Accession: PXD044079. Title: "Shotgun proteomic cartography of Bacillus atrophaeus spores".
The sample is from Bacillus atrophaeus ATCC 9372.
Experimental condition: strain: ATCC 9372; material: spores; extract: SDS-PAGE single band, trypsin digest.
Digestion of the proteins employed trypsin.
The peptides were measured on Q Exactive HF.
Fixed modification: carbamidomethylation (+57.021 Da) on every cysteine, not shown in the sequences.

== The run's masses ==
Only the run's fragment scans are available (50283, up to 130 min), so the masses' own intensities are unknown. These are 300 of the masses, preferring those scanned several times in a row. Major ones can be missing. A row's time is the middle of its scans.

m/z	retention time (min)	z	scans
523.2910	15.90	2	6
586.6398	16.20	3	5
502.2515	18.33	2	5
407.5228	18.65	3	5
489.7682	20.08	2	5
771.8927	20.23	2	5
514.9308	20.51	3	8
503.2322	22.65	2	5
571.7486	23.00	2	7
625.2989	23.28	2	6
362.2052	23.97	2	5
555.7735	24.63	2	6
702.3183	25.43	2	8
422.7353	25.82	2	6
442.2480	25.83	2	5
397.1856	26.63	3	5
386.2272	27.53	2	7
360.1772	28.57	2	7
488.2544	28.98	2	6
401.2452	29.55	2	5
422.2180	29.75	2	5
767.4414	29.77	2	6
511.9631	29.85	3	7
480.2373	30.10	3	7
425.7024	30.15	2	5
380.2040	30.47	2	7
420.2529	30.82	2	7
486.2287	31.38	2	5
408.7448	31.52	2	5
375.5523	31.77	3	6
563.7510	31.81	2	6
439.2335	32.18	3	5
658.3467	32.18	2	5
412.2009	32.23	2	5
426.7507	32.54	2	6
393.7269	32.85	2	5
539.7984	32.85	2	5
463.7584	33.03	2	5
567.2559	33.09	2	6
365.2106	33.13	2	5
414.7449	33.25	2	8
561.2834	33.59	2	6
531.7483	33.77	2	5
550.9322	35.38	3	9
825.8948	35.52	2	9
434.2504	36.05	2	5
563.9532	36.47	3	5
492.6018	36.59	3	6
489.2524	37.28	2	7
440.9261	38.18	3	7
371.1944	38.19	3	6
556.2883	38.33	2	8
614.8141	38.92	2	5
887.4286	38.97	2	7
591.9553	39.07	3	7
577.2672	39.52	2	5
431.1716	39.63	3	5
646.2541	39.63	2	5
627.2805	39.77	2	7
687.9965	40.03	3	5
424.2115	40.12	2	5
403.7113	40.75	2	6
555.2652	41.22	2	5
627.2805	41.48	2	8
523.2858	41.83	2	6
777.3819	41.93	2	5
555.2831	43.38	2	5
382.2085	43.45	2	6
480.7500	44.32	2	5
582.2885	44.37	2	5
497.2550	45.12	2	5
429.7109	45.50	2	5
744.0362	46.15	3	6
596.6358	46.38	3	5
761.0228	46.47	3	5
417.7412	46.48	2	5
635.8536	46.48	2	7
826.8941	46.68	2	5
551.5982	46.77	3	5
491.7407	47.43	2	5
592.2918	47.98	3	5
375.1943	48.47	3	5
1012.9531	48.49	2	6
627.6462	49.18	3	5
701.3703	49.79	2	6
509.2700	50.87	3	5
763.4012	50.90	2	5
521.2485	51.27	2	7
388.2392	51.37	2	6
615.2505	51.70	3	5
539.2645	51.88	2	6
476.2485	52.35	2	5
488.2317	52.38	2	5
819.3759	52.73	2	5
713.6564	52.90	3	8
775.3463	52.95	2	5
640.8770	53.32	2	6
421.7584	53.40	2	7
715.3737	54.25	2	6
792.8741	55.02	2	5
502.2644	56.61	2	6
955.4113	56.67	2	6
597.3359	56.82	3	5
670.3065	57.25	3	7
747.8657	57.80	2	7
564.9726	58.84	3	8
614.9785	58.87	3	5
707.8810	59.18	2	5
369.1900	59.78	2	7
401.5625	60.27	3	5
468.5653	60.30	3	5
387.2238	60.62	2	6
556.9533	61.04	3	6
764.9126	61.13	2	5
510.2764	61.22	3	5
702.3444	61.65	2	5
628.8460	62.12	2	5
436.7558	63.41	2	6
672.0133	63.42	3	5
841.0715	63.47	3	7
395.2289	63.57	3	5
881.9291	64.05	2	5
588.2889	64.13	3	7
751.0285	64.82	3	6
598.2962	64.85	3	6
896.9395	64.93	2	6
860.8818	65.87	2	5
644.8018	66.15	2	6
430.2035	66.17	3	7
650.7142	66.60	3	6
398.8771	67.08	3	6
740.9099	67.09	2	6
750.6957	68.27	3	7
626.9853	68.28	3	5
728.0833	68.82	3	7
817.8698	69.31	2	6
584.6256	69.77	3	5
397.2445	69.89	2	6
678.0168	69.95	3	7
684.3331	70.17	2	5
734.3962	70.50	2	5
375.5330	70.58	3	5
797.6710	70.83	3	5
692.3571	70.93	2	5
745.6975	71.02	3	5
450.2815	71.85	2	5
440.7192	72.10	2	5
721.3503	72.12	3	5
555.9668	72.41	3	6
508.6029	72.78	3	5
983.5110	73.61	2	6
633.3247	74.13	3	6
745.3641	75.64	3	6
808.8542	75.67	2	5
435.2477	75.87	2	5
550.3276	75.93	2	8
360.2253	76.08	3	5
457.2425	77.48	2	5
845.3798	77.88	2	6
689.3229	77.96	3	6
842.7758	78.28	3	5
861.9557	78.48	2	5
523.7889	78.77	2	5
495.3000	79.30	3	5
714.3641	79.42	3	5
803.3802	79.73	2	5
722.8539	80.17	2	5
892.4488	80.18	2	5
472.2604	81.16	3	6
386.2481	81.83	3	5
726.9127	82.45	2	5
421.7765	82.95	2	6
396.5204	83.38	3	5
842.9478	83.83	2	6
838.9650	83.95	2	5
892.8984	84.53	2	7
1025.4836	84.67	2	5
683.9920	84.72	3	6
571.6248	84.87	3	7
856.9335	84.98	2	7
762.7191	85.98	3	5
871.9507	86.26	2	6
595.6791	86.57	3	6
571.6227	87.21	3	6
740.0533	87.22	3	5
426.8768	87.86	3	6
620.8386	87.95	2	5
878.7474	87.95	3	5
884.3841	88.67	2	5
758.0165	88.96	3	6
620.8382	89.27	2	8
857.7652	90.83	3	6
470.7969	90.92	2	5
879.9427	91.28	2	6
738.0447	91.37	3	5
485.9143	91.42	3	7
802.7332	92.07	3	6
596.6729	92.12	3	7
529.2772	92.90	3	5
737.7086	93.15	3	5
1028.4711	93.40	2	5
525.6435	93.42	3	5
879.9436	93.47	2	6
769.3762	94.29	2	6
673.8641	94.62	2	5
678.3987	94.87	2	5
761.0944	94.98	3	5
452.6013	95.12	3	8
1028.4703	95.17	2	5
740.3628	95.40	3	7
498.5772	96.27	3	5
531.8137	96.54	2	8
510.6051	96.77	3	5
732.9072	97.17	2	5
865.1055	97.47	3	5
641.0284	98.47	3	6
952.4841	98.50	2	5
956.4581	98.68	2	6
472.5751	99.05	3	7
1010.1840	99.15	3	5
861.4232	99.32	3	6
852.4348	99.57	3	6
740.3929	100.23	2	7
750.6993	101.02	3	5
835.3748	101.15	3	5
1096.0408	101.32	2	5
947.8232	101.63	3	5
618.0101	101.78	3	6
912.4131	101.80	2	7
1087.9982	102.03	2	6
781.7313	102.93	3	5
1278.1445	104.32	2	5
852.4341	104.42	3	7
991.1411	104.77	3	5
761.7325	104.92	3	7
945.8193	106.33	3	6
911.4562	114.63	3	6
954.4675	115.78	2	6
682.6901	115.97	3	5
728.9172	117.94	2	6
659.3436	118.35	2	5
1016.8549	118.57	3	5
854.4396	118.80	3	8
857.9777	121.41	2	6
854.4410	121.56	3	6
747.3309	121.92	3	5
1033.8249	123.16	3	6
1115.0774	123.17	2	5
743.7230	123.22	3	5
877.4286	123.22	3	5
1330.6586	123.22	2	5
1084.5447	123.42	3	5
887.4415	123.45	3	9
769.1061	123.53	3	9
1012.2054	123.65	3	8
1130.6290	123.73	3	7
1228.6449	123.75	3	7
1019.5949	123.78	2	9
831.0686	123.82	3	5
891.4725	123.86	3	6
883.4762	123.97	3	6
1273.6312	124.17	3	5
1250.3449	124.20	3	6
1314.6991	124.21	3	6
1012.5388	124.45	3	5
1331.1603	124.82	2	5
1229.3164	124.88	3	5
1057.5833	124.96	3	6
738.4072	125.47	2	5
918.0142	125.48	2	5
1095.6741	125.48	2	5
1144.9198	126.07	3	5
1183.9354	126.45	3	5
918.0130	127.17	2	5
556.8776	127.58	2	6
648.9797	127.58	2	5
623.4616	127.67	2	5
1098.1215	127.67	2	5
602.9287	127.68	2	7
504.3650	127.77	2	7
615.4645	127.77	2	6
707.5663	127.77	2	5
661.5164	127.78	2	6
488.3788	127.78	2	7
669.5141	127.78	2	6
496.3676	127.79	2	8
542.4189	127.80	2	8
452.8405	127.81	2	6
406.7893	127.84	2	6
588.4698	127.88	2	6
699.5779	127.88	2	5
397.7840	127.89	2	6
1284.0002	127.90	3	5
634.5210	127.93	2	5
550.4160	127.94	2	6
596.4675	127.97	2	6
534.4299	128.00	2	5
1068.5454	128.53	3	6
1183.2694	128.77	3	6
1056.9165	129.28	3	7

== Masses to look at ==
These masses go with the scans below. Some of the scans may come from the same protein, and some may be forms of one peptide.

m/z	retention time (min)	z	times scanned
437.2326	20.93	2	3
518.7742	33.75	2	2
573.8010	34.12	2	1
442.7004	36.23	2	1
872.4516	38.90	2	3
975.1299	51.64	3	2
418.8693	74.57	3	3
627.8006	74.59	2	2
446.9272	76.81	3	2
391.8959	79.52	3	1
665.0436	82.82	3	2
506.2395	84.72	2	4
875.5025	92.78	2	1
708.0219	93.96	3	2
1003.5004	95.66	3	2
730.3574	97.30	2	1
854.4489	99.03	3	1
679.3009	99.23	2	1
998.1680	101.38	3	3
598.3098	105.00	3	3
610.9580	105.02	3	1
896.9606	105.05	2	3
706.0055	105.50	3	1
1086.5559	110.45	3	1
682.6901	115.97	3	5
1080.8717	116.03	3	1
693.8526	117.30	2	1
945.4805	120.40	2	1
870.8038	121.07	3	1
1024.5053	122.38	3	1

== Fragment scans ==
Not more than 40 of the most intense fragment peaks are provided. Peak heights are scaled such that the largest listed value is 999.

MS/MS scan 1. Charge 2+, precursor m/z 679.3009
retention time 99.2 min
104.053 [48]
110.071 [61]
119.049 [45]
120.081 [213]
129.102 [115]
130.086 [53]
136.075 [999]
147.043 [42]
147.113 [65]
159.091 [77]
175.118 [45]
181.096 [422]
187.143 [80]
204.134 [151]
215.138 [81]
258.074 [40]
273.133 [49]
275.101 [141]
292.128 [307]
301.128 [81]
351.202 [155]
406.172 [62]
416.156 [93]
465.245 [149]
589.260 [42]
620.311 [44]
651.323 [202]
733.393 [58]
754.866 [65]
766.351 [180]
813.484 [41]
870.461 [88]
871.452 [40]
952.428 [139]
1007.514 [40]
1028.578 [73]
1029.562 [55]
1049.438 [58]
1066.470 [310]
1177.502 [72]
Assignments:
- y1, 147.113
- y2, 204.134
- y3, 351.202
- y4, 465.245
- y5, 651.323
- y6, 766.351
- y7, 952.428
- y8, 1066.470
- b2, 292.128
- b3, 406.172
- y1-H2O, 129.102
- y1-NH3, 130.086
- y8-NH3, 1049.438
- y9-NH3, 1177.502
- y9-NH3(2+), 589.260
- b2-NH3, 275.101
- int. NW-CO, 273.133
- int. NW, 301.128
- int. NWD, 416.156
- immonium F, 120.081
- immonium Y, 136.075
- immonium W, 159.091
Putative IDs: {"YQNWDWNFGK": "99%"}
Protein: lipoate--protein ligase (BATR1942_02735, A0ABM5LUJ0)

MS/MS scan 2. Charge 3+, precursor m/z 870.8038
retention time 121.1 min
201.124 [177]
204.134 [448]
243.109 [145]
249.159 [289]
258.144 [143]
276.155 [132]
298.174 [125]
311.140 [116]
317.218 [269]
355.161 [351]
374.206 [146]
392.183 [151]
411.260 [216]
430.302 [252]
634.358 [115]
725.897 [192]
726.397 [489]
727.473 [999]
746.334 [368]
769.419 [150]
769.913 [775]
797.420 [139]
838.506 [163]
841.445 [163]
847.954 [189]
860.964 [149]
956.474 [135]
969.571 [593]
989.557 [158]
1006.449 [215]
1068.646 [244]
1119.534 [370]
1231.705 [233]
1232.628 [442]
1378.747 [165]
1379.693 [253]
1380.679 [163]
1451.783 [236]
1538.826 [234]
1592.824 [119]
Assignments:
- y2, 204.134
- y3, 317.218
- y4, 430.302
- y7, 727.473
- y9, 969.571
- y10, 1068.646
- y11, 1231.705
- b3, 392.183
- b6, 746.334
- b8, 1006.449
- b9, 1119.534
- b10, 1232.628
- b11, 1379.693
- y8-NH3, 838.506
- a2, 249.159
- int. SI, 201.124
- int. NQ, 243.109
- int. PSI, 298.174
- int. FY, 311.140
- int. PEQ, 355.161
- int. PYL, 374.206
- int. PSII, 411.260
- int. PYLLF, 634.358
- int. PYLLFY, 797.420
Putative IDs: {"YLDPEQPYLLFYVNQPSIIIGK": "99%"}
Protein: lipoate--protein ligase (BATR1942_02735, A0ABM5LUJ0)

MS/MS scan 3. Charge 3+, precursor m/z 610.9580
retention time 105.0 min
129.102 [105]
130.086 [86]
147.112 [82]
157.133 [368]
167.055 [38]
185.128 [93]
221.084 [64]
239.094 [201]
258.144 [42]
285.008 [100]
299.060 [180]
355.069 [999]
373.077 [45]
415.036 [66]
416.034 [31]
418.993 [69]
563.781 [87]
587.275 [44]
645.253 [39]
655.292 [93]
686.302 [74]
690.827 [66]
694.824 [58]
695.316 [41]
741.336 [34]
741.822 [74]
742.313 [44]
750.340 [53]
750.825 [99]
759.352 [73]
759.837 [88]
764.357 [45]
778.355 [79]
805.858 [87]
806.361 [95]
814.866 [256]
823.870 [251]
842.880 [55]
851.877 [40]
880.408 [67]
Assignments:
- y1, 147.112
- y9(2+), 563.781
- y11(2+), 694.824
- y12(2+), 759.352
- y13(2+), 823.870
- y14(2+), 880.408
- y14(3+), 587.275
- b2, 185.128
- b11(2+), 655.292
- b13(2+), 778.355
- b14(2+), 842.880
- y1-H2O, 129.102
- y1-NH3, 130.086
- y2-H2O, 258.144
- y12-H2O(2+), 750.340
- y12-NH3(2+), 750.825
- y13-H2O(2+), 814.866
- a2, 157.133
Putative IDs: {"ALEEFDARLPEVFEK + a calcium ion in place of two protons (+37.947 Da) (site open)": "90%"}
Protein: Phosphopentomutase (deoB, A0ABN3ZCT4)

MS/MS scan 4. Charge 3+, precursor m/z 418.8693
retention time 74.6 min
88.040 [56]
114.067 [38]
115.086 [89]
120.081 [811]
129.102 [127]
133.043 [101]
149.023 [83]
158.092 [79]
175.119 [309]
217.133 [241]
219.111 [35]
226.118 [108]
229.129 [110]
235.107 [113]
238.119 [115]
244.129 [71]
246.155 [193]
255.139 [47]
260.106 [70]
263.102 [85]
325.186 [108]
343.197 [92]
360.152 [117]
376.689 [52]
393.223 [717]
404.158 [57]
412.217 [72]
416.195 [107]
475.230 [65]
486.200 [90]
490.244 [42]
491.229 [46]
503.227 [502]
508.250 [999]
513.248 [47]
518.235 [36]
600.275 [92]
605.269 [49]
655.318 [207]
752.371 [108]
Assignments:
- y1, 175.119
- y2, 246.155
- y3, 393.223
- y4, 508.250
- y5, 655.318
- y6, 752.371
- y6(2+), 376.689
- b2, 244.129
- b3, 343.197
- b4, 503.227
- b5, 600.275
- y1-NH3, 158.092
- y2-NH3, 229.129
- y4-H2O, 490.244
- y4-NH3, 491.229
- b2-H2O, 226.118
- b3-H2O, 325.186
- b4-NH3, 486.200
- a1, 88.040
- a4, 475.230
- int. FA, 219.111
- int. FD-CO, 235.107
- int. VC, 260.106
- int. FD, 263.102
- int. PFD, 360.152
- immonium F, 120.081
- immonium C(cam), 133.043
Putative IDs: {"DKVCPFDFAR": "98%"}
Protein: Hydrolase (BATR1942_03085, A0ABN3Z6U3)

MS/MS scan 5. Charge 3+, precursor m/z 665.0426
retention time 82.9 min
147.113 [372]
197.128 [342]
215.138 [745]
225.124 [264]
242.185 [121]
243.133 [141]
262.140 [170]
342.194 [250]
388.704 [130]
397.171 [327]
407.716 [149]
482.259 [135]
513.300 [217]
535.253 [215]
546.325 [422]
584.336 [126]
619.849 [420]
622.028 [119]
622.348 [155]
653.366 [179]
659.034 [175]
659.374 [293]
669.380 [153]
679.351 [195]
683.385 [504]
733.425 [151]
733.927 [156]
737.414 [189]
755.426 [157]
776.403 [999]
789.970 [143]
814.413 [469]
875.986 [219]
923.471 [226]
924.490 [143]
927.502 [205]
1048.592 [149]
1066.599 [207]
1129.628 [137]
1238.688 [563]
Assignments:
- y1, 147.113
- y2, 262.140
- y5, 546.325
- y6, 683.385
- y6(2+), 342.194
- y7, 814.413
- y7(2+), 407.716
- y8, 927.502
- y11, 1238.688
- y11(2+), 619.849
- y12(2+), 669.380
- y13(2+), 733.425
- y14(2+), 789.970
- y16(2+), 875.986
- y16(3+), 584.336
- y17(3+), 622.028
- b2, 243.133
- b7, 755.426
- b10, 1066.599
- b2-H2O, 225.124
- b4-H2O, 397.171
- b7-H2O, 737.414
- b10-H2O, 1048.592
- a2, 215.138
- precursor-H2O(3+), 659.034
- precursor-NH3(3+), 659.374
- int. VP, 197.128
- int. IK, 242.185
- y13(2+) 13C, 733.927
Putative IDs: {"ELGDIKVPTLIMHGVKDK": "99%"}
Protein: Hydrolase (BATR1942_03085, A0ABN3Z6U3)

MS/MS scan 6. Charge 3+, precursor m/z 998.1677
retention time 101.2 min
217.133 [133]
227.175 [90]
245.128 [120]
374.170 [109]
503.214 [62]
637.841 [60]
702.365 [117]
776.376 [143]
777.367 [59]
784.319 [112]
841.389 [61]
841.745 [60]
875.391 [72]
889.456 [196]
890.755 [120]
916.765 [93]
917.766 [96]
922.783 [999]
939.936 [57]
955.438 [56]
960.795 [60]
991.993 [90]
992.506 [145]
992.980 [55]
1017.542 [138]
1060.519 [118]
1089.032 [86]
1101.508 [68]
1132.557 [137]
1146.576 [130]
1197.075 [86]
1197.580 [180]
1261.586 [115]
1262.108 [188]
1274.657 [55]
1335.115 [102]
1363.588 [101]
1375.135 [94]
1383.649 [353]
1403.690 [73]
Assignments:
- y6, 776.376
- y7, 889.456
- y8, 1017.542
- y9, 1146.576
- y10, 1274.657
- y10(2+), 637.841
- y11, 1403.690
- y11(2+), 702.365
- y16(2+), 991.993
- y17(2+), 1060.519
- y18(2+), 1089.032
- y19(2+), 1132.557
- y20(2+), 1197.075
- y21(2+), 1261.586
- y22(2+), 1335.115
- y23(2+), 1383.649
- b2, 227.175
- y23-NH3(2+), 1375.135
- precursor-NH3(3+), 992.506
- int. PF-CO, 217.133
- int. PF, 245.128
- int. PFE, 374.170
- y20(2+) 13C, 1197.580
Putative IDs: {"LIPFEESGHGLFFDEKEKLNNEIMR": "99%"}
Protein: Hydrolase (BATR1942_03085, A0ABN3Z6U3)

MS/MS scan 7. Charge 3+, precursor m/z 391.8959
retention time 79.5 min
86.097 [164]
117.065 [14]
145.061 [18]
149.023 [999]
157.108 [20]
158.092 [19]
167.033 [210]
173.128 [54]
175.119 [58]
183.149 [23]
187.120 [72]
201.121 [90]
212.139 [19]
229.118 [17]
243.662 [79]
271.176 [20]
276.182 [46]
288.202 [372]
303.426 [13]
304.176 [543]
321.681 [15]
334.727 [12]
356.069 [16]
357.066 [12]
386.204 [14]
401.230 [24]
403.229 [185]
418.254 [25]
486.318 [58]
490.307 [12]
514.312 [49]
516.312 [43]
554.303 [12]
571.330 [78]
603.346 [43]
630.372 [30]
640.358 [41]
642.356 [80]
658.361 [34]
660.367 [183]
Assignments:
- y1, 175.119
- y2, 288.202
- y3, 403.229
- y4, 516.312
- y5, 603.346
- y6, 660.367
- b2, 304.176
- b3, 401.230
- b3(2+), 201.121
- b4, 514.312
- b5, 571.330
- b6, 658.361
- y1-H2O, 157.108
- y1-NH3, 158.092
- y2-NH3, 271.176
- y3-NH3, 386.204
- y6-H2O, 642.356
- y6-H2O(2+), 321.681
- b5-NH3, 554.303
- b6-H2O, 640.358
- a2, 276.182
- a4, 486.318
- a6, 630.372
- int. GS-CO, 117.065
- int. GS, 145.061
- int. ID, 229.118
- immonium L/I, 86.097
Putative IDs: {"RFPIGSIDLR": "99%"}
Protein: lipoate--protein ligase (BATR1942_02735, A0ABM5LUJ0)

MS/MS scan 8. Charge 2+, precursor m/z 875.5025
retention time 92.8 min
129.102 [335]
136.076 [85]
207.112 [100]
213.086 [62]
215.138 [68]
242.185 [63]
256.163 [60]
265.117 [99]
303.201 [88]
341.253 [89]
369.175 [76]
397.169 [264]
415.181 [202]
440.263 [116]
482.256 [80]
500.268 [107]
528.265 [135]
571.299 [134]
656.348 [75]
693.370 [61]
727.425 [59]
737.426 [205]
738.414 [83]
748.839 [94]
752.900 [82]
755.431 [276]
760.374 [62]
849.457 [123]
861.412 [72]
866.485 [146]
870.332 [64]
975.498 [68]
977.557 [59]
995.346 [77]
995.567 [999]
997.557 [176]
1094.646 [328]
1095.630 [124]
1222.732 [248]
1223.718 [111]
Relative to scan 5, the neutral mass is about 243.12 Da lighter. Shared peaks include that scan's b7. Moved by the same mass: that scan's y5 to 303.201 (y3 here), y6 to 440.263 (y4 here), y7 to 571.299 (y5 here), y11 to 995.567 (y9 here).
Assignments:
- y3, 303.201
- y4, 440.263
- y5, 571.299
- y9, 995.567
- y10, 1094.646
- y11, 1222.732
- b4, 415.181
- b5, 528.265
- b7, 755.431
- b14(2+), 752.900
- y1-H2O, 129.102
- y9-H2O, 977.557
- b4-H2O, 397.169
- b7-H2O, 737.426
- a2, 215.138
- a5, 500.268
- precursor-H2O(2+), 866.485
- int. IK, 242.185
- int. IKV, 341.253
- int. PTLIMH, 693.370
Putative IDs: {"ELGDIKVPTLIMHGVK": "99%"}
Protein: Hydrolase (BATR1942_03085, A0ABN3Z6U3)

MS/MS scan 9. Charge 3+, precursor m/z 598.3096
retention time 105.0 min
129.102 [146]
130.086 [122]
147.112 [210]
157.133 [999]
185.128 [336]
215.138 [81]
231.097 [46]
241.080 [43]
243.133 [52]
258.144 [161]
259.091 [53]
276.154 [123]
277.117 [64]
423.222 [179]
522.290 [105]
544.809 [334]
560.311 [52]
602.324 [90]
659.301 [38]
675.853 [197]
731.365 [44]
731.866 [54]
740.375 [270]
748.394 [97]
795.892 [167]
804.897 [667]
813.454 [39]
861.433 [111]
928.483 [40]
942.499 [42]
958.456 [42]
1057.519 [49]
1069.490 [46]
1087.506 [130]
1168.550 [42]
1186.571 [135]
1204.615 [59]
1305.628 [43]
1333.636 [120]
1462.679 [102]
Relative to scan 3, this peptide measures about 37.95 Da lighter. Recurring here: scan 3's b2 and y1. Shifted by that mass, divided by the ion's charge: that scan's y9(2+) to 544.809, y11(2+) to 675.853, y12(2+) to 740.375, y13(2+) to 804.897, y14(2+) to 861.433.
Assignments:
- y1, 147.112
- y2, 276.154
- y3, 423.222
- y4, 522.290
- y9(2+), 544.809
- y10(2+), 602.324
- y11(2+), 675.853
- y12(2+), 740.375
- y13(2+), 804.897
- y14(2+), 861.433
- b2, 185.128
- y1-H2O, 129.102
- y1-NH3, 130.086
- y2-H2O, 258.144
- y6-NH3, 731.365
- y12-NH3(2+), 731.866
- y13-H2O(2+), 795.892
- a2, 157.133
- int. LE-CO, 215.138
- int. EE-CO, 231.097
- int. EE-H2O, 241.080
- int. LE, 243.133
- int. EE, 259.091
- int. EF, 277.117
Putative IDs: {"ALEEFDARLPEVFEK": "99%"}
Protein: Phosphopentomutase (deoB, A0ABN3ZCT4)

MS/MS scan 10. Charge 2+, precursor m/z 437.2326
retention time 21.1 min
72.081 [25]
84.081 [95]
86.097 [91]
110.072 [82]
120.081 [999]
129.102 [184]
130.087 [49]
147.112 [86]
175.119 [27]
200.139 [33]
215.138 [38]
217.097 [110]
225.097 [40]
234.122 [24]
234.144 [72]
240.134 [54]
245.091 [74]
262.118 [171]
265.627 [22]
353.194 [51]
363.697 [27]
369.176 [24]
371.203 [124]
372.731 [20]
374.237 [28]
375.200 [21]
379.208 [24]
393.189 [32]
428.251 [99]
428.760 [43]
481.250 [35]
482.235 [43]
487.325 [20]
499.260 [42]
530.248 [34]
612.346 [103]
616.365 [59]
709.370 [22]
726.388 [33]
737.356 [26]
Assignments:
- y1, 147.112
- y2, 234.144
- y3, 371.203
- y4, 499.260
- y5, 612.346
- y6, 726.388
- y6(2+), 363.697
- b2, 262.118
- b3, 375.200
- y1-H2O, 129.102
- y1-NH3, 130.087
- y3-H2O, 353.194
- y4-H2O, 481.250
- y4-NH3, 482.235
- b2-NH3, 245.091
- a2, 234.122
- int. HS, 225.097
- int. LQH, 379.208
- immonium K-NH3, 84.081
- immonium L/I, 86.097
- immonium H, 110.072
- immonium F, 120.081
Putative IDs: {"FNLQHSK": "99%"}
Protein: lipoate--protein ligase (BATR1942_02735, A0ABM5LUJ0)

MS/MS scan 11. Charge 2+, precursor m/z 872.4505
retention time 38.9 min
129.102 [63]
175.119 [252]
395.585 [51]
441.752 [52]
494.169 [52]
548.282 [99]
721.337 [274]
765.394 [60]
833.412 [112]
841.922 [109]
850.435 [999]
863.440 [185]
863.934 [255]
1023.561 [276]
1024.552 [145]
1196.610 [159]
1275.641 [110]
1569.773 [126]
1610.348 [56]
Assignments:
- y1, 175.119
- y4, 548.282
- y8, 1023.561
- y10, 1275.641
- b6, 721.337
- b10, 1196.610
- b13, 1569.773
- precursor-H2O(2+), 863.440
- precursor-NH3(2+), 863.934
Putative IDs: {"TPNRHDYALKPFER": "90%"}
Protein: Phosphopentomutase (deoB, A0ABN3ZCT4)

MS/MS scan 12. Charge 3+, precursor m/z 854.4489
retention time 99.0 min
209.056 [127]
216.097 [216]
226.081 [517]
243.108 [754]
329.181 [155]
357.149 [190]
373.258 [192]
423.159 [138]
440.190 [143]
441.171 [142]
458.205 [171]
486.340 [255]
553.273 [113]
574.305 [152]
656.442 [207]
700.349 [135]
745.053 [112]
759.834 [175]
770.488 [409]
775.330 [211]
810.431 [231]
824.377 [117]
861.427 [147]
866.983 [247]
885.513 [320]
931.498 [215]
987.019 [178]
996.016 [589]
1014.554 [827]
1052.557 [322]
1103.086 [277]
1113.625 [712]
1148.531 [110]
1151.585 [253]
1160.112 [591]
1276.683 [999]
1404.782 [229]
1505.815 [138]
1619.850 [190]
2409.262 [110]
Assignments:
- y3, 373.258
- y4, 486.340
- y6, 656.442
- y7, 770.488
- y8, 885.513
- y9, 1014.554
- y10, 1113.625
- y11, 1276.683
- y12, 1404.782
- y13, 1505.815
- y14, 1619.850
- y14(2+), 810.431
- y15(2+), 866.983
- y16(2+), 931.498
- y17(2+), 996.016
- y18(2+), 1052.557
- y19(2+), 1103.086
- y20(2+), 1160.112
- b2, 243.108
- b3, 357.149
- b4, 458.205
- y17-H2O(2+), 987.019
- y20-NH3(2+), 1151.585
- b2-NH3, 226.081
- b4-H2O, 440.190
- b4-NH3, 441.171
- b5-H2O, 553.273
- int. NT, 216.097
- int. NTI, 329.181
Putative IDs: {"NQNTIEEINTKYVEDNGIIVVR": "99%"}
Protein: lipoate--protein ligase (BATR1942_02735, A0ABM5LUJ0)

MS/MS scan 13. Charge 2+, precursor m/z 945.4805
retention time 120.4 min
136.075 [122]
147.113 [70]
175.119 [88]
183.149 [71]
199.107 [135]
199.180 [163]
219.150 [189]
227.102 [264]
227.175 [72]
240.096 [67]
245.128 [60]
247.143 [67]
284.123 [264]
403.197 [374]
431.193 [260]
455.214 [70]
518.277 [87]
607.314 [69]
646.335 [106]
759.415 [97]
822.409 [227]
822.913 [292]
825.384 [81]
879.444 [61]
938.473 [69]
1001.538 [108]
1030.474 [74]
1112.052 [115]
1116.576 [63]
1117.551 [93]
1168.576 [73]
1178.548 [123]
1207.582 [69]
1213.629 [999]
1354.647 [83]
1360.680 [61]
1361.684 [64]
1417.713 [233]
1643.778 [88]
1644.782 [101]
Assignments:
- y1, 147.113
- y4, 518.277
- y5, 646.335
- y6, 759.415
- y8, 1001.538
- y9, 1116.576
- y10, 1213.629
- y10(2+), 607.314
- y11, 1360.680
- y12, 1417.713
- y14, 1643.778
- y14(2+), 822.409
- b2, 247.143
- b12-H2O, 1354.647
- a2, 219.150
- int. PE-CO, 199.107
- int. LI-CO, 199.180
- int. PE, 227.102
- int. LI, 227.175
- int. FP, 245.128
- int. PEG, 284.123
- int. PDEL, 455.214
- y14(2+) 13C, 822.913
- y11 13C, 1361.684
- y14 13C, 1644.782
Putative IDs: {"VFPEGFPDELIQELEK": "99%"}
Protein: Phosphopentomutase (deoB, A0ABN3ZCT4)

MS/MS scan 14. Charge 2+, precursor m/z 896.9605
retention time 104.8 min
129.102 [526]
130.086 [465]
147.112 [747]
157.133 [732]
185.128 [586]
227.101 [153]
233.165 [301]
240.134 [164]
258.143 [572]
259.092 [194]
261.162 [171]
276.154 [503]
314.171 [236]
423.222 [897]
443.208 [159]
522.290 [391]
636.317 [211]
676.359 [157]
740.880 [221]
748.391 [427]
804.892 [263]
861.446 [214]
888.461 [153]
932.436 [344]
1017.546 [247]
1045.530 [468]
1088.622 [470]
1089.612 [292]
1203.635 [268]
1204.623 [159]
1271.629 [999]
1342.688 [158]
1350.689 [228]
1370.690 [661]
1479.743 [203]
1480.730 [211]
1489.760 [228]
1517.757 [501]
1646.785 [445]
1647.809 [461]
Same neutral mass as scan 9, in a different charge state and at about the same time. Shared peaks include scan 9's b2, y1, y2, y3, y4, y13(2+) and y14(2+).
Assignments:
- y1, 147.112
- y2, 276.154
- y3, 423.222
- y4, 522.290
- y6, 748.391
- y9, 1088.622
- y10, 1203.635
- y11, 1350.689
- y12, 1479.743
- y13(2+), 804.892
- y14(2+), 861.446
- b2, 185.128
- b3, 314.171
- b4, 443.208
- b8, 932.436
- b9, 1045.530
- b11, 1271.629
- b11(2+), 636.317
- b12, 1370.690
- b13, 1517.757
- b14, 1646.785
- y1-H2O, 129.102
- y1-NH3, 130.086
- y2-H2O, 258.143
- a2, 157.133
- a12, 1342.688
- a13, 1489.760
- precursor-NH3(2+), 888.461
- int. PE, 227.101
- int. EE, 259.092
Putative IDs: {"ALEEFDARLPEVFEK": "99%"}
Protein: Phosphopentomutase (deoB, A0ABN3ZCT4)

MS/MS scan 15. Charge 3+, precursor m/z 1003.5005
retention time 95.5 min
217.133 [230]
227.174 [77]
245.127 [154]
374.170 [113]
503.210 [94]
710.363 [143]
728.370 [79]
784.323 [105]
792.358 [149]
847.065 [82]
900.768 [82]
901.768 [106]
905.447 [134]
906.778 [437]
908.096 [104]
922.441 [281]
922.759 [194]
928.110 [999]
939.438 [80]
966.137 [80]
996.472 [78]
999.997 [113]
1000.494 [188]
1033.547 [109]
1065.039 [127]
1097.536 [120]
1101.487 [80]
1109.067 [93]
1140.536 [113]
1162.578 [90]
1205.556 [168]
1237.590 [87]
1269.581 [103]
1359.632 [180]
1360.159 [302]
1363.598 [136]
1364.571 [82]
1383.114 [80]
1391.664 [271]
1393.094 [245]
Compared with scan 6, the neutral mass is about 16.00 Da heavier. Recurring here: that scan's b2. Moved by the same mass, divided by the ion's charge: that scan's y6 to 792.358, y7 to 905.447, y8 to 1033.547, y9 to 1162.578, y11(2+) to 710.363.
Assignments:
- y6, 792.358
- y7, 905.447
- y8, 1033.547
- y9, 1162.578
- y11(2+), 710.363
- y16(2+), 999.997
- y19(2+), 1140.536
- y21(2+), 1269.581
- y23(2+), 1391.664
- y23(3+), 928.110
- b2, 227.174
- b19(2+), 1109.067
- y6-CH4SO, 728.370
- y21-CH4SO(2+), 1237.590
- y23-NH3(2+), 1383.114
- int. PFE, 374.170
- int. PFEE, 503.210
- y16(2+) 13C, 1000.494
Putative IDs: {"LIPFEESGHGLFFDEKEKLNNEIM[+15.9949]R": "90%"}
Protein: Hydrolase (BATR1942_03085, A0ABN3Z6U3)

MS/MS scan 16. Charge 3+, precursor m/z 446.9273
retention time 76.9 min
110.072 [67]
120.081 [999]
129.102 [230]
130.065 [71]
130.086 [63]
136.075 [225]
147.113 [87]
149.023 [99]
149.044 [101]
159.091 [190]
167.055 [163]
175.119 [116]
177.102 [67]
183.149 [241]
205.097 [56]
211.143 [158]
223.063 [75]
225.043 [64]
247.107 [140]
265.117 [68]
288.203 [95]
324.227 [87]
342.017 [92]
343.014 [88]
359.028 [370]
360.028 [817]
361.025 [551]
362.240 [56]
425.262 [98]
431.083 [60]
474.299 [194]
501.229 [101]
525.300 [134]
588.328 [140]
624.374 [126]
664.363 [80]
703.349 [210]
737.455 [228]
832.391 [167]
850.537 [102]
Assignments:
- y1, 147.113
- y3, 362.240
- y4, 525.300
- y5, 624.374
- y6, 737.455
- y7, 850.537
- y8(2+), 474.299
- y1-H2O, 129.102
- y1-NH3, 130.086
- a2, 265.117
- int. PLL, 324.227
- immonium Y, 136.075
Putative IDs: {"EYVPLLVYSKK": "99%"}
Protein: Phosphopentomutase (deoB, A0ABN3ZCT4)

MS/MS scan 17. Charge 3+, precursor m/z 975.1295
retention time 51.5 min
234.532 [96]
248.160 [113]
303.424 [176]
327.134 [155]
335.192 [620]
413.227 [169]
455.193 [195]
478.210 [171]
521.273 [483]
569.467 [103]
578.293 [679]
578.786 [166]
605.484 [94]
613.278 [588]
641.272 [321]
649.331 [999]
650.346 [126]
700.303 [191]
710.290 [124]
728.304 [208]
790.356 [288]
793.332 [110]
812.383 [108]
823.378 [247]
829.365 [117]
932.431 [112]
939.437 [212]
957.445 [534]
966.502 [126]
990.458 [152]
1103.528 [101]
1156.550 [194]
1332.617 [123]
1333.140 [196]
Assignments:
- y3, 413.227
- y7, 823.378
- y10, 1156.550
- y10(2+), 578.786
- y14(2+), 790.356
- y18(2+), 990.458
- y20(2+), 1103.528
- y24(2+), 1332.617
- b6-H2O, 700.303
Putative IDs: {"MKEDDVLIITADHGNDPVHHGTDHTR": "90%"}
Protein: Phosphopentomutase (deoB, A0ABN3ZCT4)

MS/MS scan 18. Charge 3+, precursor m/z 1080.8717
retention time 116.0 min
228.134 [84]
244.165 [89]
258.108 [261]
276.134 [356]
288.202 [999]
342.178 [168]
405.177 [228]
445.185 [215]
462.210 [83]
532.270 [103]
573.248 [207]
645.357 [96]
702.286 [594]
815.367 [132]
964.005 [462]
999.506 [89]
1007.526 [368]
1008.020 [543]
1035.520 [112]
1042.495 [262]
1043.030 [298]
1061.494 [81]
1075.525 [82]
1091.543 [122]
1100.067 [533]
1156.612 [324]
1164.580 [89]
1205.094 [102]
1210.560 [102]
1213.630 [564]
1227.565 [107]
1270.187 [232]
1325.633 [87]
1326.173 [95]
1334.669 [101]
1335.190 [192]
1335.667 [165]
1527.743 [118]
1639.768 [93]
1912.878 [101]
Assignments:
- y2, 288.202
- y4, 532.270
- y17(2+), 964.005
- y18(2+), 1007.526
- y19(2+), 1043.030
- y20(2+), 1100.067
- y21(2+), 1156.612
- y22(2+), 1213.630
- y23(2+), 1270.187
- y24(2+), 1334.669
- b3, 445.185
- b4, 573.248
- b5, 702.286
- b6, 815.367
- b8, 1042.495
- b10, 1227.565
- y20-NH3(2+), 1091.543
- y22-NH3(2+), 1205.094
- y24-NH3(2+), 1326.173
- b10-NH3, 1210.560
- int. LN, 228.134
- int. QE, 258.108
- int. FQ, 276.134
- int. NLN, 342.178
- int. FQE, 405.177
- int. WFQ, 462.210
- y18(2+) 13C, 1008.020
Putative IDs: {"[-17.0265]-QWFQELNLNASPYGTIHSAIALRDEDLR": "90%"}
Protein: Hydrolase (BATR1942_03085, A0ABN3Z6U3)

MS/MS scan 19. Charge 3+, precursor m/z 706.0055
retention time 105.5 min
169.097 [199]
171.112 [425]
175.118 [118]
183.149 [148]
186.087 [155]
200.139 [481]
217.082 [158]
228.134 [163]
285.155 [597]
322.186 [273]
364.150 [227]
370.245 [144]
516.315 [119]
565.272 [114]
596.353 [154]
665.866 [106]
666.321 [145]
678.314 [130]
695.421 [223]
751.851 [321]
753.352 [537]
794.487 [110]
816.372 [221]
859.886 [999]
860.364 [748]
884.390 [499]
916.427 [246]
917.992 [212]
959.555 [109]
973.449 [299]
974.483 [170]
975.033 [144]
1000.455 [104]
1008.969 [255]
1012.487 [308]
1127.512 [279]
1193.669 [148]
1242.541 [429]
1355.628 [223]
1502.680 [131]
Assignments:
- y1, 175.118
- y2, 322.186
- y4, 565.272
- y5, 666.321
- y6, 753.352
- y7, 884.390
- y8, 1012.487
- y9, 1127.512
- y10, 1242.541
- y11, 1355.628
- y11(2+), 678.314
- y12, 1502.680
- y12(2+), 751.851
- y13(2+), 816.372
- y14(2+), 859.886
- y15(2+), 916.427
- y16(2+), 973.449
- y17(2+), 1008.969
- b2, 171.112
- b3, 285.155
- y17-NH3(2+), 1000.455
- int. AN, 186.087
- int. NI-CO, 200.139
- int. SE, 217.082
- int. NI, 228.134
- int. SEF, 364.150
Putative IDs: {"VANISEFLDDKMSTNEFR": "99%"}
Protein: lipoate--protein ligase (BATR1942_02735, A0ABM5LUJ0)

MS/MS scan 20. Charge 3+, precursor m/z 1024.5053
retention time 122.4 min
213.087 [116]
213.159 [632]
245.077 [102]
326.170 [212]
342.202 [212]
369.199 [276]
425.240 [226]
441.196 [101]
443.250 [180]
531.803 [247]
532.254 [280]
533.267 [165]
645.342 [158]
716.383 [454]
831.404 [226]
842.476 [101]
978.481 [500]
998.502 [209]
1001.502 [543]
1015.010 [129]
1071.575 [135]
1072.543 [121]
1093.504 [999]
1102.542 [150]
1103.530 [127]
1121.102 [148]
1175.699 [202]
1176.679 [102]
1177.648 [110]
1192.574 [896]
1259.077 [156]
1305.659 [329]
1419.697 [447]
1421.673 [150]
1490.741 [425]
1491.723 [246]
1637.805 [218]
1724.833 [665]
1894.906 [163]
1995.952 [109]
Assignments:
- y3, 369.199
- y5, 645.342
- y6, 716.383
- y7, 831.404
- y8, 978.481
- y9, 1093.504
- y10, 1192.574
- y11, 1305.659
- y12, 1419.697
- y13, 1490.741
- y14, 1637.805
- y15, 1724.833
- y18(2+), 998.502
- b2, 213.159
- b3, 342.202
- b4, 443.250
- y25-NH3(2+), 1421.673
- b4-H2O, 425.240
- int. DE, 245.077
Putative IDs: {"VIETLDEEFTGISFANLVDFDALYGHR": "99%"}
Protein: Phosphopentomutase (deoB, A0ABN3ZCT4)

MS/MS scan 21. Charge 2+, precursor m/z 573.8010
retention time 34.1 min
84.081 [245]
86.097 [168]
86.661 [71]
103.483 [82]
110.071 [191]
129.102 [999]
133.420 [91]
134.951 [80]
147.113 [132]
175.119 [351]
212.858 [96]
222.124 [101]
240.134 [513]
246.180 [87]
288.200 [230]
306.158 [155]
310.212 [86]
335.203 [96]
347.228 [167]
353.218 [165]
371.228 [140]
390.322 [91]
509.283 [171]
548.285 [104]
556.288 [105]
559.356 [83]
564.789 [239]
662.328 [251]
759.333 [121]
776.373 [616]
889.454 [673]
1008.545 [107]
Assignments:
- y1, 175.119
- y2, 306.158
- y4, 548.285
- y5, 662.328
- y6, 776.373
- y7, 889.454
- y8(2+), 509.283
- b3, 371.228
- b2-H2O, 240.134
- b3-H2O, 353.218
- precursor-H2O(2+), 564.789
- immonium K-NH3, 84.081
- immonium L/I, 86.097
Putative IDs: {"EKLNNEIMR": "99%"}
Protein: Hydrolase (BATR1942_03085, A0ABN3Z6U3)

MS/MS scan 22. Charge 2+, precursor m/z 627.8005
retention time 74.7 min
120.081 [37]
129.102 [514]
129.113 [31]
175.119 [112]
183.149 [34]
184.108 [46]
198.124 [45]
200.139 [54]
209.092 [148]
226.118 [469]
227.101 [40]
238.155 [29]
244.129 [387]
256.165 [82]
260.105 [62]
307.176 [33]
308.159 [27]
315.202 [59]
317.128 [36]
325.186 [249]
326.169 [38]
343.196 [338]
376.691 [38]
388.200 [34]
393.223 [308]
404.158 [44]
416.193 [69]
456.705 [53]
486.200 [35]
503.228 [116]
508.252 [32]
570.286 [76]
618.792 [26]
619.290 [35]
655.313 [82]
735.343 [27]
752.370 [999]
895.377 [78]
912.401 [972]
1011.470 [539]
Same neutral mass as scan 4, in a different charge state and at about the same time. Shared peaks include that scan's b3, b4, y1, y3, y4, y5, y6 and y6(2+).
Assignments:
- y1, 175.119
- y3, 393.223
- y4, 508.252
- y5, 655.313
- y6, 752.370
- y6(2+), 376.691
- y7, 912.401
- y7(2+), 456.705
- y8, 1011.470
- y9(2+), 570.286
- b2, 244.129
- b3, 343.196
- b4, 503.228
- y6-NH3, 735.343
- y7-NH3, 895.377
- b2-H2O, 226.118
- b2-NH3, 227.101
- b3-H2O, 325.186
- b3-NH3, 326.169
- b4-NH3, 486.200
- a3, 315.202
- precursor-H2O(2+), 618.792
- precursor-NH3(2+), 619.290
- int. VC, 260.105
- int. KVC, 388.200
- immonium F, 120.081
- immonium R, 129.113
Putative IDs: {"DKVCPFDFAR": "99%"}
Protein: Hydrolase (BATR1942_03085, A0ABN3Z6U3)

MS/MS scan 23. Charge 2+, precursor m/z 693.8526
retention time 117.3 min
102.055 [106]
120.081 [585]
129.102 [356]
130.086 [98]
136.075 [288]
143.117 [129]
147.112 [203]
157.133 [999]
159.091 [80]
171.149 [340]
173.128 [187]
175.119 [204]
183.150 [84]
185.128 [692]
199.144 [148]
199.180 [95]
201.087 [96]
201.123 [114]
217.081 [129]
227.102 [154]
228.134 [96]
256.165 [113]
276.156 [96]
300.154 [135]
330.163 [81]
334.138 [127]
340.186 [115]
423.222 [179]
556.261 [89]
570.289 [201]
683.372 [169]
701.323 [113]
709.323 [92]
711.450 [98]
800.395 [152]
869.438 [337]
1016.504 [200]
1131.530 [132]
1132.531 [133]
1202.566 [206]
Assignments:
- y1, 147.112
- y2, 276.156
- y3, 423.222
- y4, 570.289
- y5, 683.372
- y7, 869.438
- y8, 1016.504
- y9, 1131.530
- y10, 1202.566
- b2, 185.128
- b3, 256.165
- y1-H2O, 129.102
- y1-NH3, 130.086
- a2, 157.133
- int. LAD, 300.154
- int. ADF, 334.138
- immonium E, 102.055
- immonium F, 120.081
- y9 13C, 1132.531
Putative IDs: {"ALADFGQ[+0.9840]LFFEK": "95%"}
Protein: Hydrolase (BATR1942_03085, A0ABN3Z6U3)

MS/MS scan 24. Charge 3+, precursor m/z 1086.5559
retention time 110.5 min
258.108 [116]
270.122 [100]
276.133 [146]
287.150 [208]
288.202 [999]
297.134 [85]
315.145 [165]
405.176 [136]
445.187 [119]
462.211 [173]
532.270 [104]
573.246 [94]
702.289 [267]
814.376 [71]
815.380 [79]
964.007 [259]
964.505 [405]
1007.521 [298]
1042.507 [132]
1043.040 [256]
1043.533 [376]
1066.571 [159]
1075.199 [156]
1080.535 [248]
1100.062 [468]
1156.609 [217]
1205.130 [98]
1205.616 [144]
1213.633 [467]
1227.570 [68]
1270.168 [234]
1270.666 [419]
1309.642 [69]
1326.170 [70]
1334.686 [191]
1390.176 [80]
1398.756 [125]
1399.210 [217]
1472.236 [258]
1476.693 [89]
Relative to scan 18, the neutral mass is about 17.05 Da heavier. Shared peaks include scan 18's y17(2+), y18(2+), y19(2+), y20(2+), y21(2+), y22(2+), y23(2+) and y24(2+).
Assignments:
- y2, 288.202
- y4, 532.270
- y17(2+), 964.007
- y18(2+), 1007.521
- y19(2+), 1043.040
- y20(2+), 1100.062
- y21(2+), 1156.609
- y22(2+), 1213.633
- y23(2+), 1270.168
- y24(2+), 1334.686
- y26(2+), 1472.236
- b2, 315.145
- b3, 462.211
- y24-NH3(2+), 1326.170
- b2-H2O, 297.134
- b3-NH3, 445.187
- b4-NH3, 573.246
- b5-NH3, 702.289
- b6-NH3, 815.380
- b8-NH3, 1042.507
- b10-NH3, 1227.570
- a2, 287.150
- precursor-H2O(3+), 1080.535
- int. QE, 258.108
- int. FQ, 276.133
- int. FQE, 405.176
- y17(2+) 13C, 964.505
- y19(2+) 13C, 1043.533
- y23(2+) 13C, 1270.666
Putative IDs: {"QWFQELNLNASPYGTIHSAIALRDEDLR": "90%"}
Protein: Hydrolase (BATR1942_03085, A0ABN3Z6U3)

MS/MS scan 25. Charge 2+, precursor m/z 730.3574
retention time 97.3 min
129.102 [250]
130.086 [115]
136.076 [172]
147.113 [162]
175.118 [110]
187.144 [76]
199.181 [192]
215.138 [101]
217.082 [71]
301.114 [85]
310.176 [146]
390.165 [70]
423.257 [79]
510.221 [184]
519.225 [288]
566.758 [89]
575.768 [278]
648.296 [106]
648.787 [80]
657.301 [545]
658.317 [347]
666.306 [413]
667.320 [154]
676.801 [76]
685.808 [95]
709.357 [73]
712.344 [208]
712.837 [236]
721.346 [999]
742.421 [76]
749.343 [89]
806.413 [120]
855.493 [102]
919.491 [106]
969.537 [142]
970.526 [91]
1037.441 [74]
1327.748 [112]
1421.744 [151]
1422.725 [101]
Assignments: no assignments
Putative IDs: no reliable match

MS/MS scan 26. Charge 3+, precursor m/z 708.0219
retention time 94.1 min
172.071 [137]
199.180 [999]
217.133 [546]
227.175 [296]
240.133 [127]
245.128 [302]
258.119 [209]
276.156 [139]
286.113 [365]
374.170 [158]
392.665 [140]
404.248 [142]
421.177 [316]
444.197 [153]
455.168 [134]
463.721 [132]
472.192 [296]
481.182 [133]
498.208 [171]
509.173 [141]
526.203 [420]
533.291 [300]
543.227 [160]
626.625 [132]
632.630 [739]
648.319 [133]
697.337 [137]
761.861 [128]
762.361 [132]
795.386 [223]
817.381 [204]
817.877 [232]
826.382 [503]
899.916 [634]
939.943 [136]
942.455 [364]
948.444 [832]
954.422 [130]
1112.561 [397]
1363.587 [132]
Against scan 6, the neutral mass is about 870.44 Da lighter. Recurring here: that scan's b2. Shifted by that mass, divided by the ion's charge: that scan's y19(2+) to 697.337 (y12(2+) here), y20(2+) to 761.861 (y13(2+) here), y21(2+) to 826.382 (y14(2+) here), y22(2+) to 899.916 (y15(2+) here), y23(2+) to 948.444 (y16(2+) here).
Assignments:
- y2, 276.156
- y3, 404.248
- y4, 533.291
- y5, 648.319
- y6, 795.386
- y7, 942.455
- y9, 1112.561
- y12(2+), 697.337
- y13(2+), 761.861
- y14(2+), 826.382
- y15(2+), 899.916
- y16(2+), 948.444
- y16(3+), 632.630
- b2, 227.175
- y14-H2O(2+), 817.381
- y14-NH3(2+), 817.877
- a2, 199.180
- int. PF-CO, 217.133
- int. PF, 245.128
- int. PFE, 374.170
- y13(2+) 13C, 762.361
Putative IDs: {"LIPFEESGHGLFFDEKEK": "99%"}
Protein: Hydrolase (BATR1942_03085, A0ABN3Z6U3)

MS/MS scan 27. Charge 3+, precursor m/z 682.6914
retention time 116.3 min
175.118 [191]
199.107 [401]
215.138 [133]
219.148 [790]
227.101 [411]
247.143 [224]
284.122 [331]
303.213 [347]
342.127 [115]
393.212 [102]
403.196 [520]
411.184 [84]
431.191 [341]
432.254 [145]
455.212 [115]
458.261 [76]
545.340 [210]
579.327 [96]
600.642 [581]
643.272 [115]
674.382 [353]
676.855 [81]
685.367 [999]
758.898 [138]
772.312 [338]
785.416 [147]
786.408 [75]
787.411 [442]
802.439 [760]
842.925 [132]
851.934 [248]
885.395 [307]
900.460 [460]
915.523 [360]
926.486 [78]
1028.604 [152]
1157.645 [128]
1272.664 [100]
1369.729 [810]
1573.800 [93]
Against scan 13, the neutral mass is about 156.11 Da heavier. The peaks in common include scan 13's b2. Shifted by that mass: that scan's y1 to 303.213 (y2 here), y4 to 674.382 (y5 here), y5 to 802.439 (y6 here), y6 to 915.523 (y7 here), y8 to 1157.645 (y9 here).
Assignments:
- y1, 175.118
- y2, 303.213
- y3, 432.254
- y4, 545.340
- y5, 674.382
- y6, 802.439
- y7, 915.523
- y7(2+), 458.261
- y8, 1028.604
- y9, 1157.645
- y9(2+), 579.327
- y10, 1272.664
- y11, 1369.729
- y11(2+), 685.367
- y12(2+), 758.898
- y13(2+), 787.411
- y14(2+), 851.934
- y15(2+), 900.460
- y15(3+), 600.642
- b2, 247.143
- y6-NH3, 785.416
- y6-NH3(2+), 393.212
- y11-NH3(2+), 676.855
- y14-H2O(2+), 842.925
- a2, 219.148
- int. PE-CO, 199.107
- int. PE, 227.101
- int. PEG, 284.122
- int. PDE, 342.127
- int. FPEG, 431.191
- int. PDEL, 455.212
- int. PEGFPD, 643.272
Putative IDs: {"VFPEGFPDELIQELEKR": "99%"}
Protein: Phosphopentomutase (deoB, A0ABN3ZCT4)

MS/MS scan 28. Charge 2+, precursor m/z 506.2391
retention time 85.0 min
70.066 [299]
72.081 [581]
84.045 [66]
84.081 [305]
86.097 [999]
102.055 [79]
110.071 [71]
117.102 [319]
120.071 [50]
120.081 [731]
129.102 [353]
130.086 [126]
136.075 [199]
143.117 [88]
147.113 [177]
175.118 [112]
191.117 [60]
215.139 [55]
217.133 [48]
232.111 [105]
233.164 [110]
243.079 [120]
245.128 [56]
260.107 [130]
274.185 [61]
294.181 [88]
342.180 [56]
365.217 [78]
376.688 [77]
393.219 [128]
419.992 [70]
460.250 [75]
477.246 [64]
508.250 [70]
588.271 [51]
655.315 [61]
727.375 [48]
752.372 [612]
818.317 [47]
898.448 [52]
Compared with scan 4, this peptide measures about 243.12 Da lighter. Recurring here: scan 4's y1, y3, y4, y5, y6 and y6(2+). Moved by the same mass: that scan's b4 to 260.107 (b2 here).
Assignments:
- y1, 175.118
- y3, 393.219
- y4, 508.250
- y5, 655.315
- y6, 752.372
- y6(2+), 376.688
- b2, 260.107
- a2, 232.111
- int. PF-CO, 217.133
- int. PF, 245.128
- immonium P, 70.066
- immonium V, 72.081
- immonium F, 120.081
Putative IDs: {"VCPFDFAR": "99%"}
Protein: Hydrolase (BATR1942_03085, A0ABN3Z6U3)

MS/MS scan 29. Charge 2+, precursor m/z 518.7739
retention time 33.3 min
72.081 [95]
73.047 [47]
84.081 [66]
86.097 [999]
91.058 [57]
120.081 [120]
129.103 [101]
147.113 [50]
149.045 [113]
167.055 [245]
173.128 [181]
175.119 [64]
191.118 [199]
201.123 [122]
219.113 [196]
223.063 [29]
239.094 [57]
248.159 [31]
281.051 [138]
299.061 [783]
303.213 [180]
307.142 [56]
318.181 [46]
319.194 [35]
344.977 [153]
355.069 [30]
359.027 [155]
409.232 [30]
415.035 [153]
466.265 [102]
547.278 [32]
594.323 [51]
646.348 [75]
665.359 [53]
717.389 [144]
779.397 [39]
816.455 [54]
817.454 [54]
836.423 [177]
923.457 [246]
Assignments:
- y1, 147.113
- y2, 248.159
- y3, 319.194
- y4, 466.265
- y5, 594.323
- y6, 665.359
- y7, 779.397
- y8, 836.423
- y9, 923.457
- b2, 201.123
- y1-H2O, 129.103
- a2, 173.128
- immonium K-NH3, 84.081
- immonium L/I, 86.097
- immonium F, 120.081
Putative IDs: {"ISGNAQFATK": "99%"}
Protein: lipoate--protein ligase (BATR1942_02735, A0ABM5LUJ0)

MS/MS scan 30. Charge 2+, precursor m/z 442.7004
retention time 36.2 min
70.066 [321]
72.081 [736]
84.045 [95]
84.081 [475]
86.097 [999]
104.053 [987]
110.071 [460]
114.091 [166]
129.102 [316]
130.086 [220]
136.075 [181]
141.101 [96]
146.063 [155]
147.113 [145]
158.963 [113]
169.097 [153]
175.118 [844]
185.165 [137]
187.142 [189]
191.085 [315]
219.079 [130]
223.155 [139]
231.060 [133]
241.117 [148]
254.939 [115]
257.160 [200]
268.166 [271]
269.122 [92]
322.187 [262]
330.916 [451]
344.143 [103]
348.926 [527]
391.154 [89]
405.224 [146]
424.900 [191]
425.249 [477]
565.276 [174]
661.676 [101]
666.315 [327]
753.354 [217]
Compared with scan 19, this peptide measures about 1231.61 Da lighter. Recurring here: scan 19's y1, y2, y4, y5 and y6.
Assignments:
- y1, 175.118
- y2, 322.187
- y4, 565.276
- y5, 666.315
- y6, 753.354
- b2, 219.079
- a2, 191.085
- immonium E-H2O, 84.045
- immonium M, 104.053
Putative IDs: {"MSTNEFR": "99%"}
Protein: lipoate--protein ligase (BATR1942_02735, A0ABM5LUJ0)

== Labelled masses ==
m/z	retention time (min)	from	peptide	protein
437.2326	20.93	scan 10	FNLQHSK	lipoate--protein ligase (A0ABM5LUJ0)
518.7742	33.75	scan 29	ISGNAQFATK	lipoate--protein ligase (A0ABM5LUJ0)
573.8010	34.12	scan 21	EKLNNEIMR	Hydrolase (A0ABN3Z6U3)
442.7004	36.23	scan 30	MSTNEFR	lipoate--protein ligase (A0ABM5LUJ0)
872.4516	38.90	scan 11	TPNRHDYALKPFER	deoB
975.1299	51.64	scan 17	MKEDDVLIITADHGNDPVHHGTDHTR	deoB
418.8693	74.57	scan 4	DKVCPFDFAR	Hydrolase (A0ABN3Z6U3)
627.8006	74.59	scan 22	DKVCPFDFAR	Hydrolase (A0ABN3Z6U3)
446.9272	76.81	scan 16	EYVPLLVYSKK	deoB
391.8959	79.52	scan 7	RFPIGSIDLR	lipoate--protein ligase (A0ABM5LUJ0)
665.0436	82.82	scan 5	ELGDIKVPTLIMHGVKDK	Hydrolase (A0ABN3Z6U3)
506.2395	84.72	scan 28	VCPFDFAR	Hydrolase (A0ABN3Z6U3)
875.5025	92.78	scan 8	ELGDIKVPTLIMHGVK	Hydrolase (A0ABN3Z6U3)
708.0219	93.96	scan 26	LIPFEESGHGLFFDEKEK	Hydrolase (A0ABN3Z6U3)
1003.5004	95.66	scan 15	LIPFEESGHGLFFDEKEKLNNEIM[+15.9949]R	Hydrolase (A0ABN3Z6U3)
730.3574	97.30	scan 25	unassigned	-
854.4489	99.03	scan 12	NQNTIEEINTKYVEDNGIIVVR	lipoate--protein ligase (A0ABM5LUJ0)
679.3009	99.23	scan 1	YQNWDWNFGK	lipoate--protein ligase (A0ABM5LUJ0)
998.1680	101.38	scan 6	LIPFEESGHGLFFDEKEKLNNEIMR	Hydrolase (A0ABN3Z6U3)
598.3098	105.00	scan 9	ALEEFDARLPEVFEK	deoB
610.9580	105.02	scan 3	ALEEFDARLPEVFEK with a calcium ion in place of two protons (+37.947 Da); the site is not settled	deoB
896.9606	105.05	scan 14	ALEEFDARLPEVFEK	deoB
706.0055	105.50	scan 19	VANISEFLDDKMSTNEFR	lipoate--protein ligase (A0ABM5LUJ0)
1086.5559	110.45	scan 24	QWFQELNLNASPYGTIHSAIALRDEDLR	Hydrolase (A0ABN3Z6U3)
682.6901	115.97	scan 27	VFPEGFPDELIQELEKR	deoB
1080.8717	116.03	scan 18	[-17.0265]-QWFQELNLNASPYGTIHSAIALRDEDLR	Hydrolase (A0ABN3Z6U3)
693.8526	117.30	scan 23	ALADFGQ[+0.9840]LFFEK	Hydrolase (A0ABN3Z6U3)
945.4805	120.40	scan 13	VFPEGFPDELIQELEK	deoB
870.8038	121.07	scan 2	YLDPEQPYLLFYVNQPSIIIGK	lipoate--protein ligase (A0ABM5LUJ0)
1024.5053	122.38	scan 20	VIETLDEEFTGISFANLVDFDALYGHR	deoB

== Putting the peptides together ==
- Scans 1, 2, 7, 10, 12, 19, 29 and 30: 8 peptides of lipoate--protein ligase (BATR1942_02735, A0ABM5LUJ0). These scans cover residues 25-68, 132-141, 182-199, 236-245 and 249-265 of its 331 residues.
- Scans 3, 9, 11, 13, 14, 16, 17, 20 and 27: 7 peptides of Phosphopentomutase (deoB, A0ABN3ZCT4). These scans cover residues 105-121, 211-224, 268-294 and 303-354 of its 394 residues.
- Scans 4, 5, 6, 8, 15, 18, 21, 22, 23, 24, 26 and 28: 9 peptides of Hydrolase (BATR1942_03085, A0ABN3Z6U3). These scans cover residues 156-167, 175-202, 204-229 and 240-264 of its 267 residues.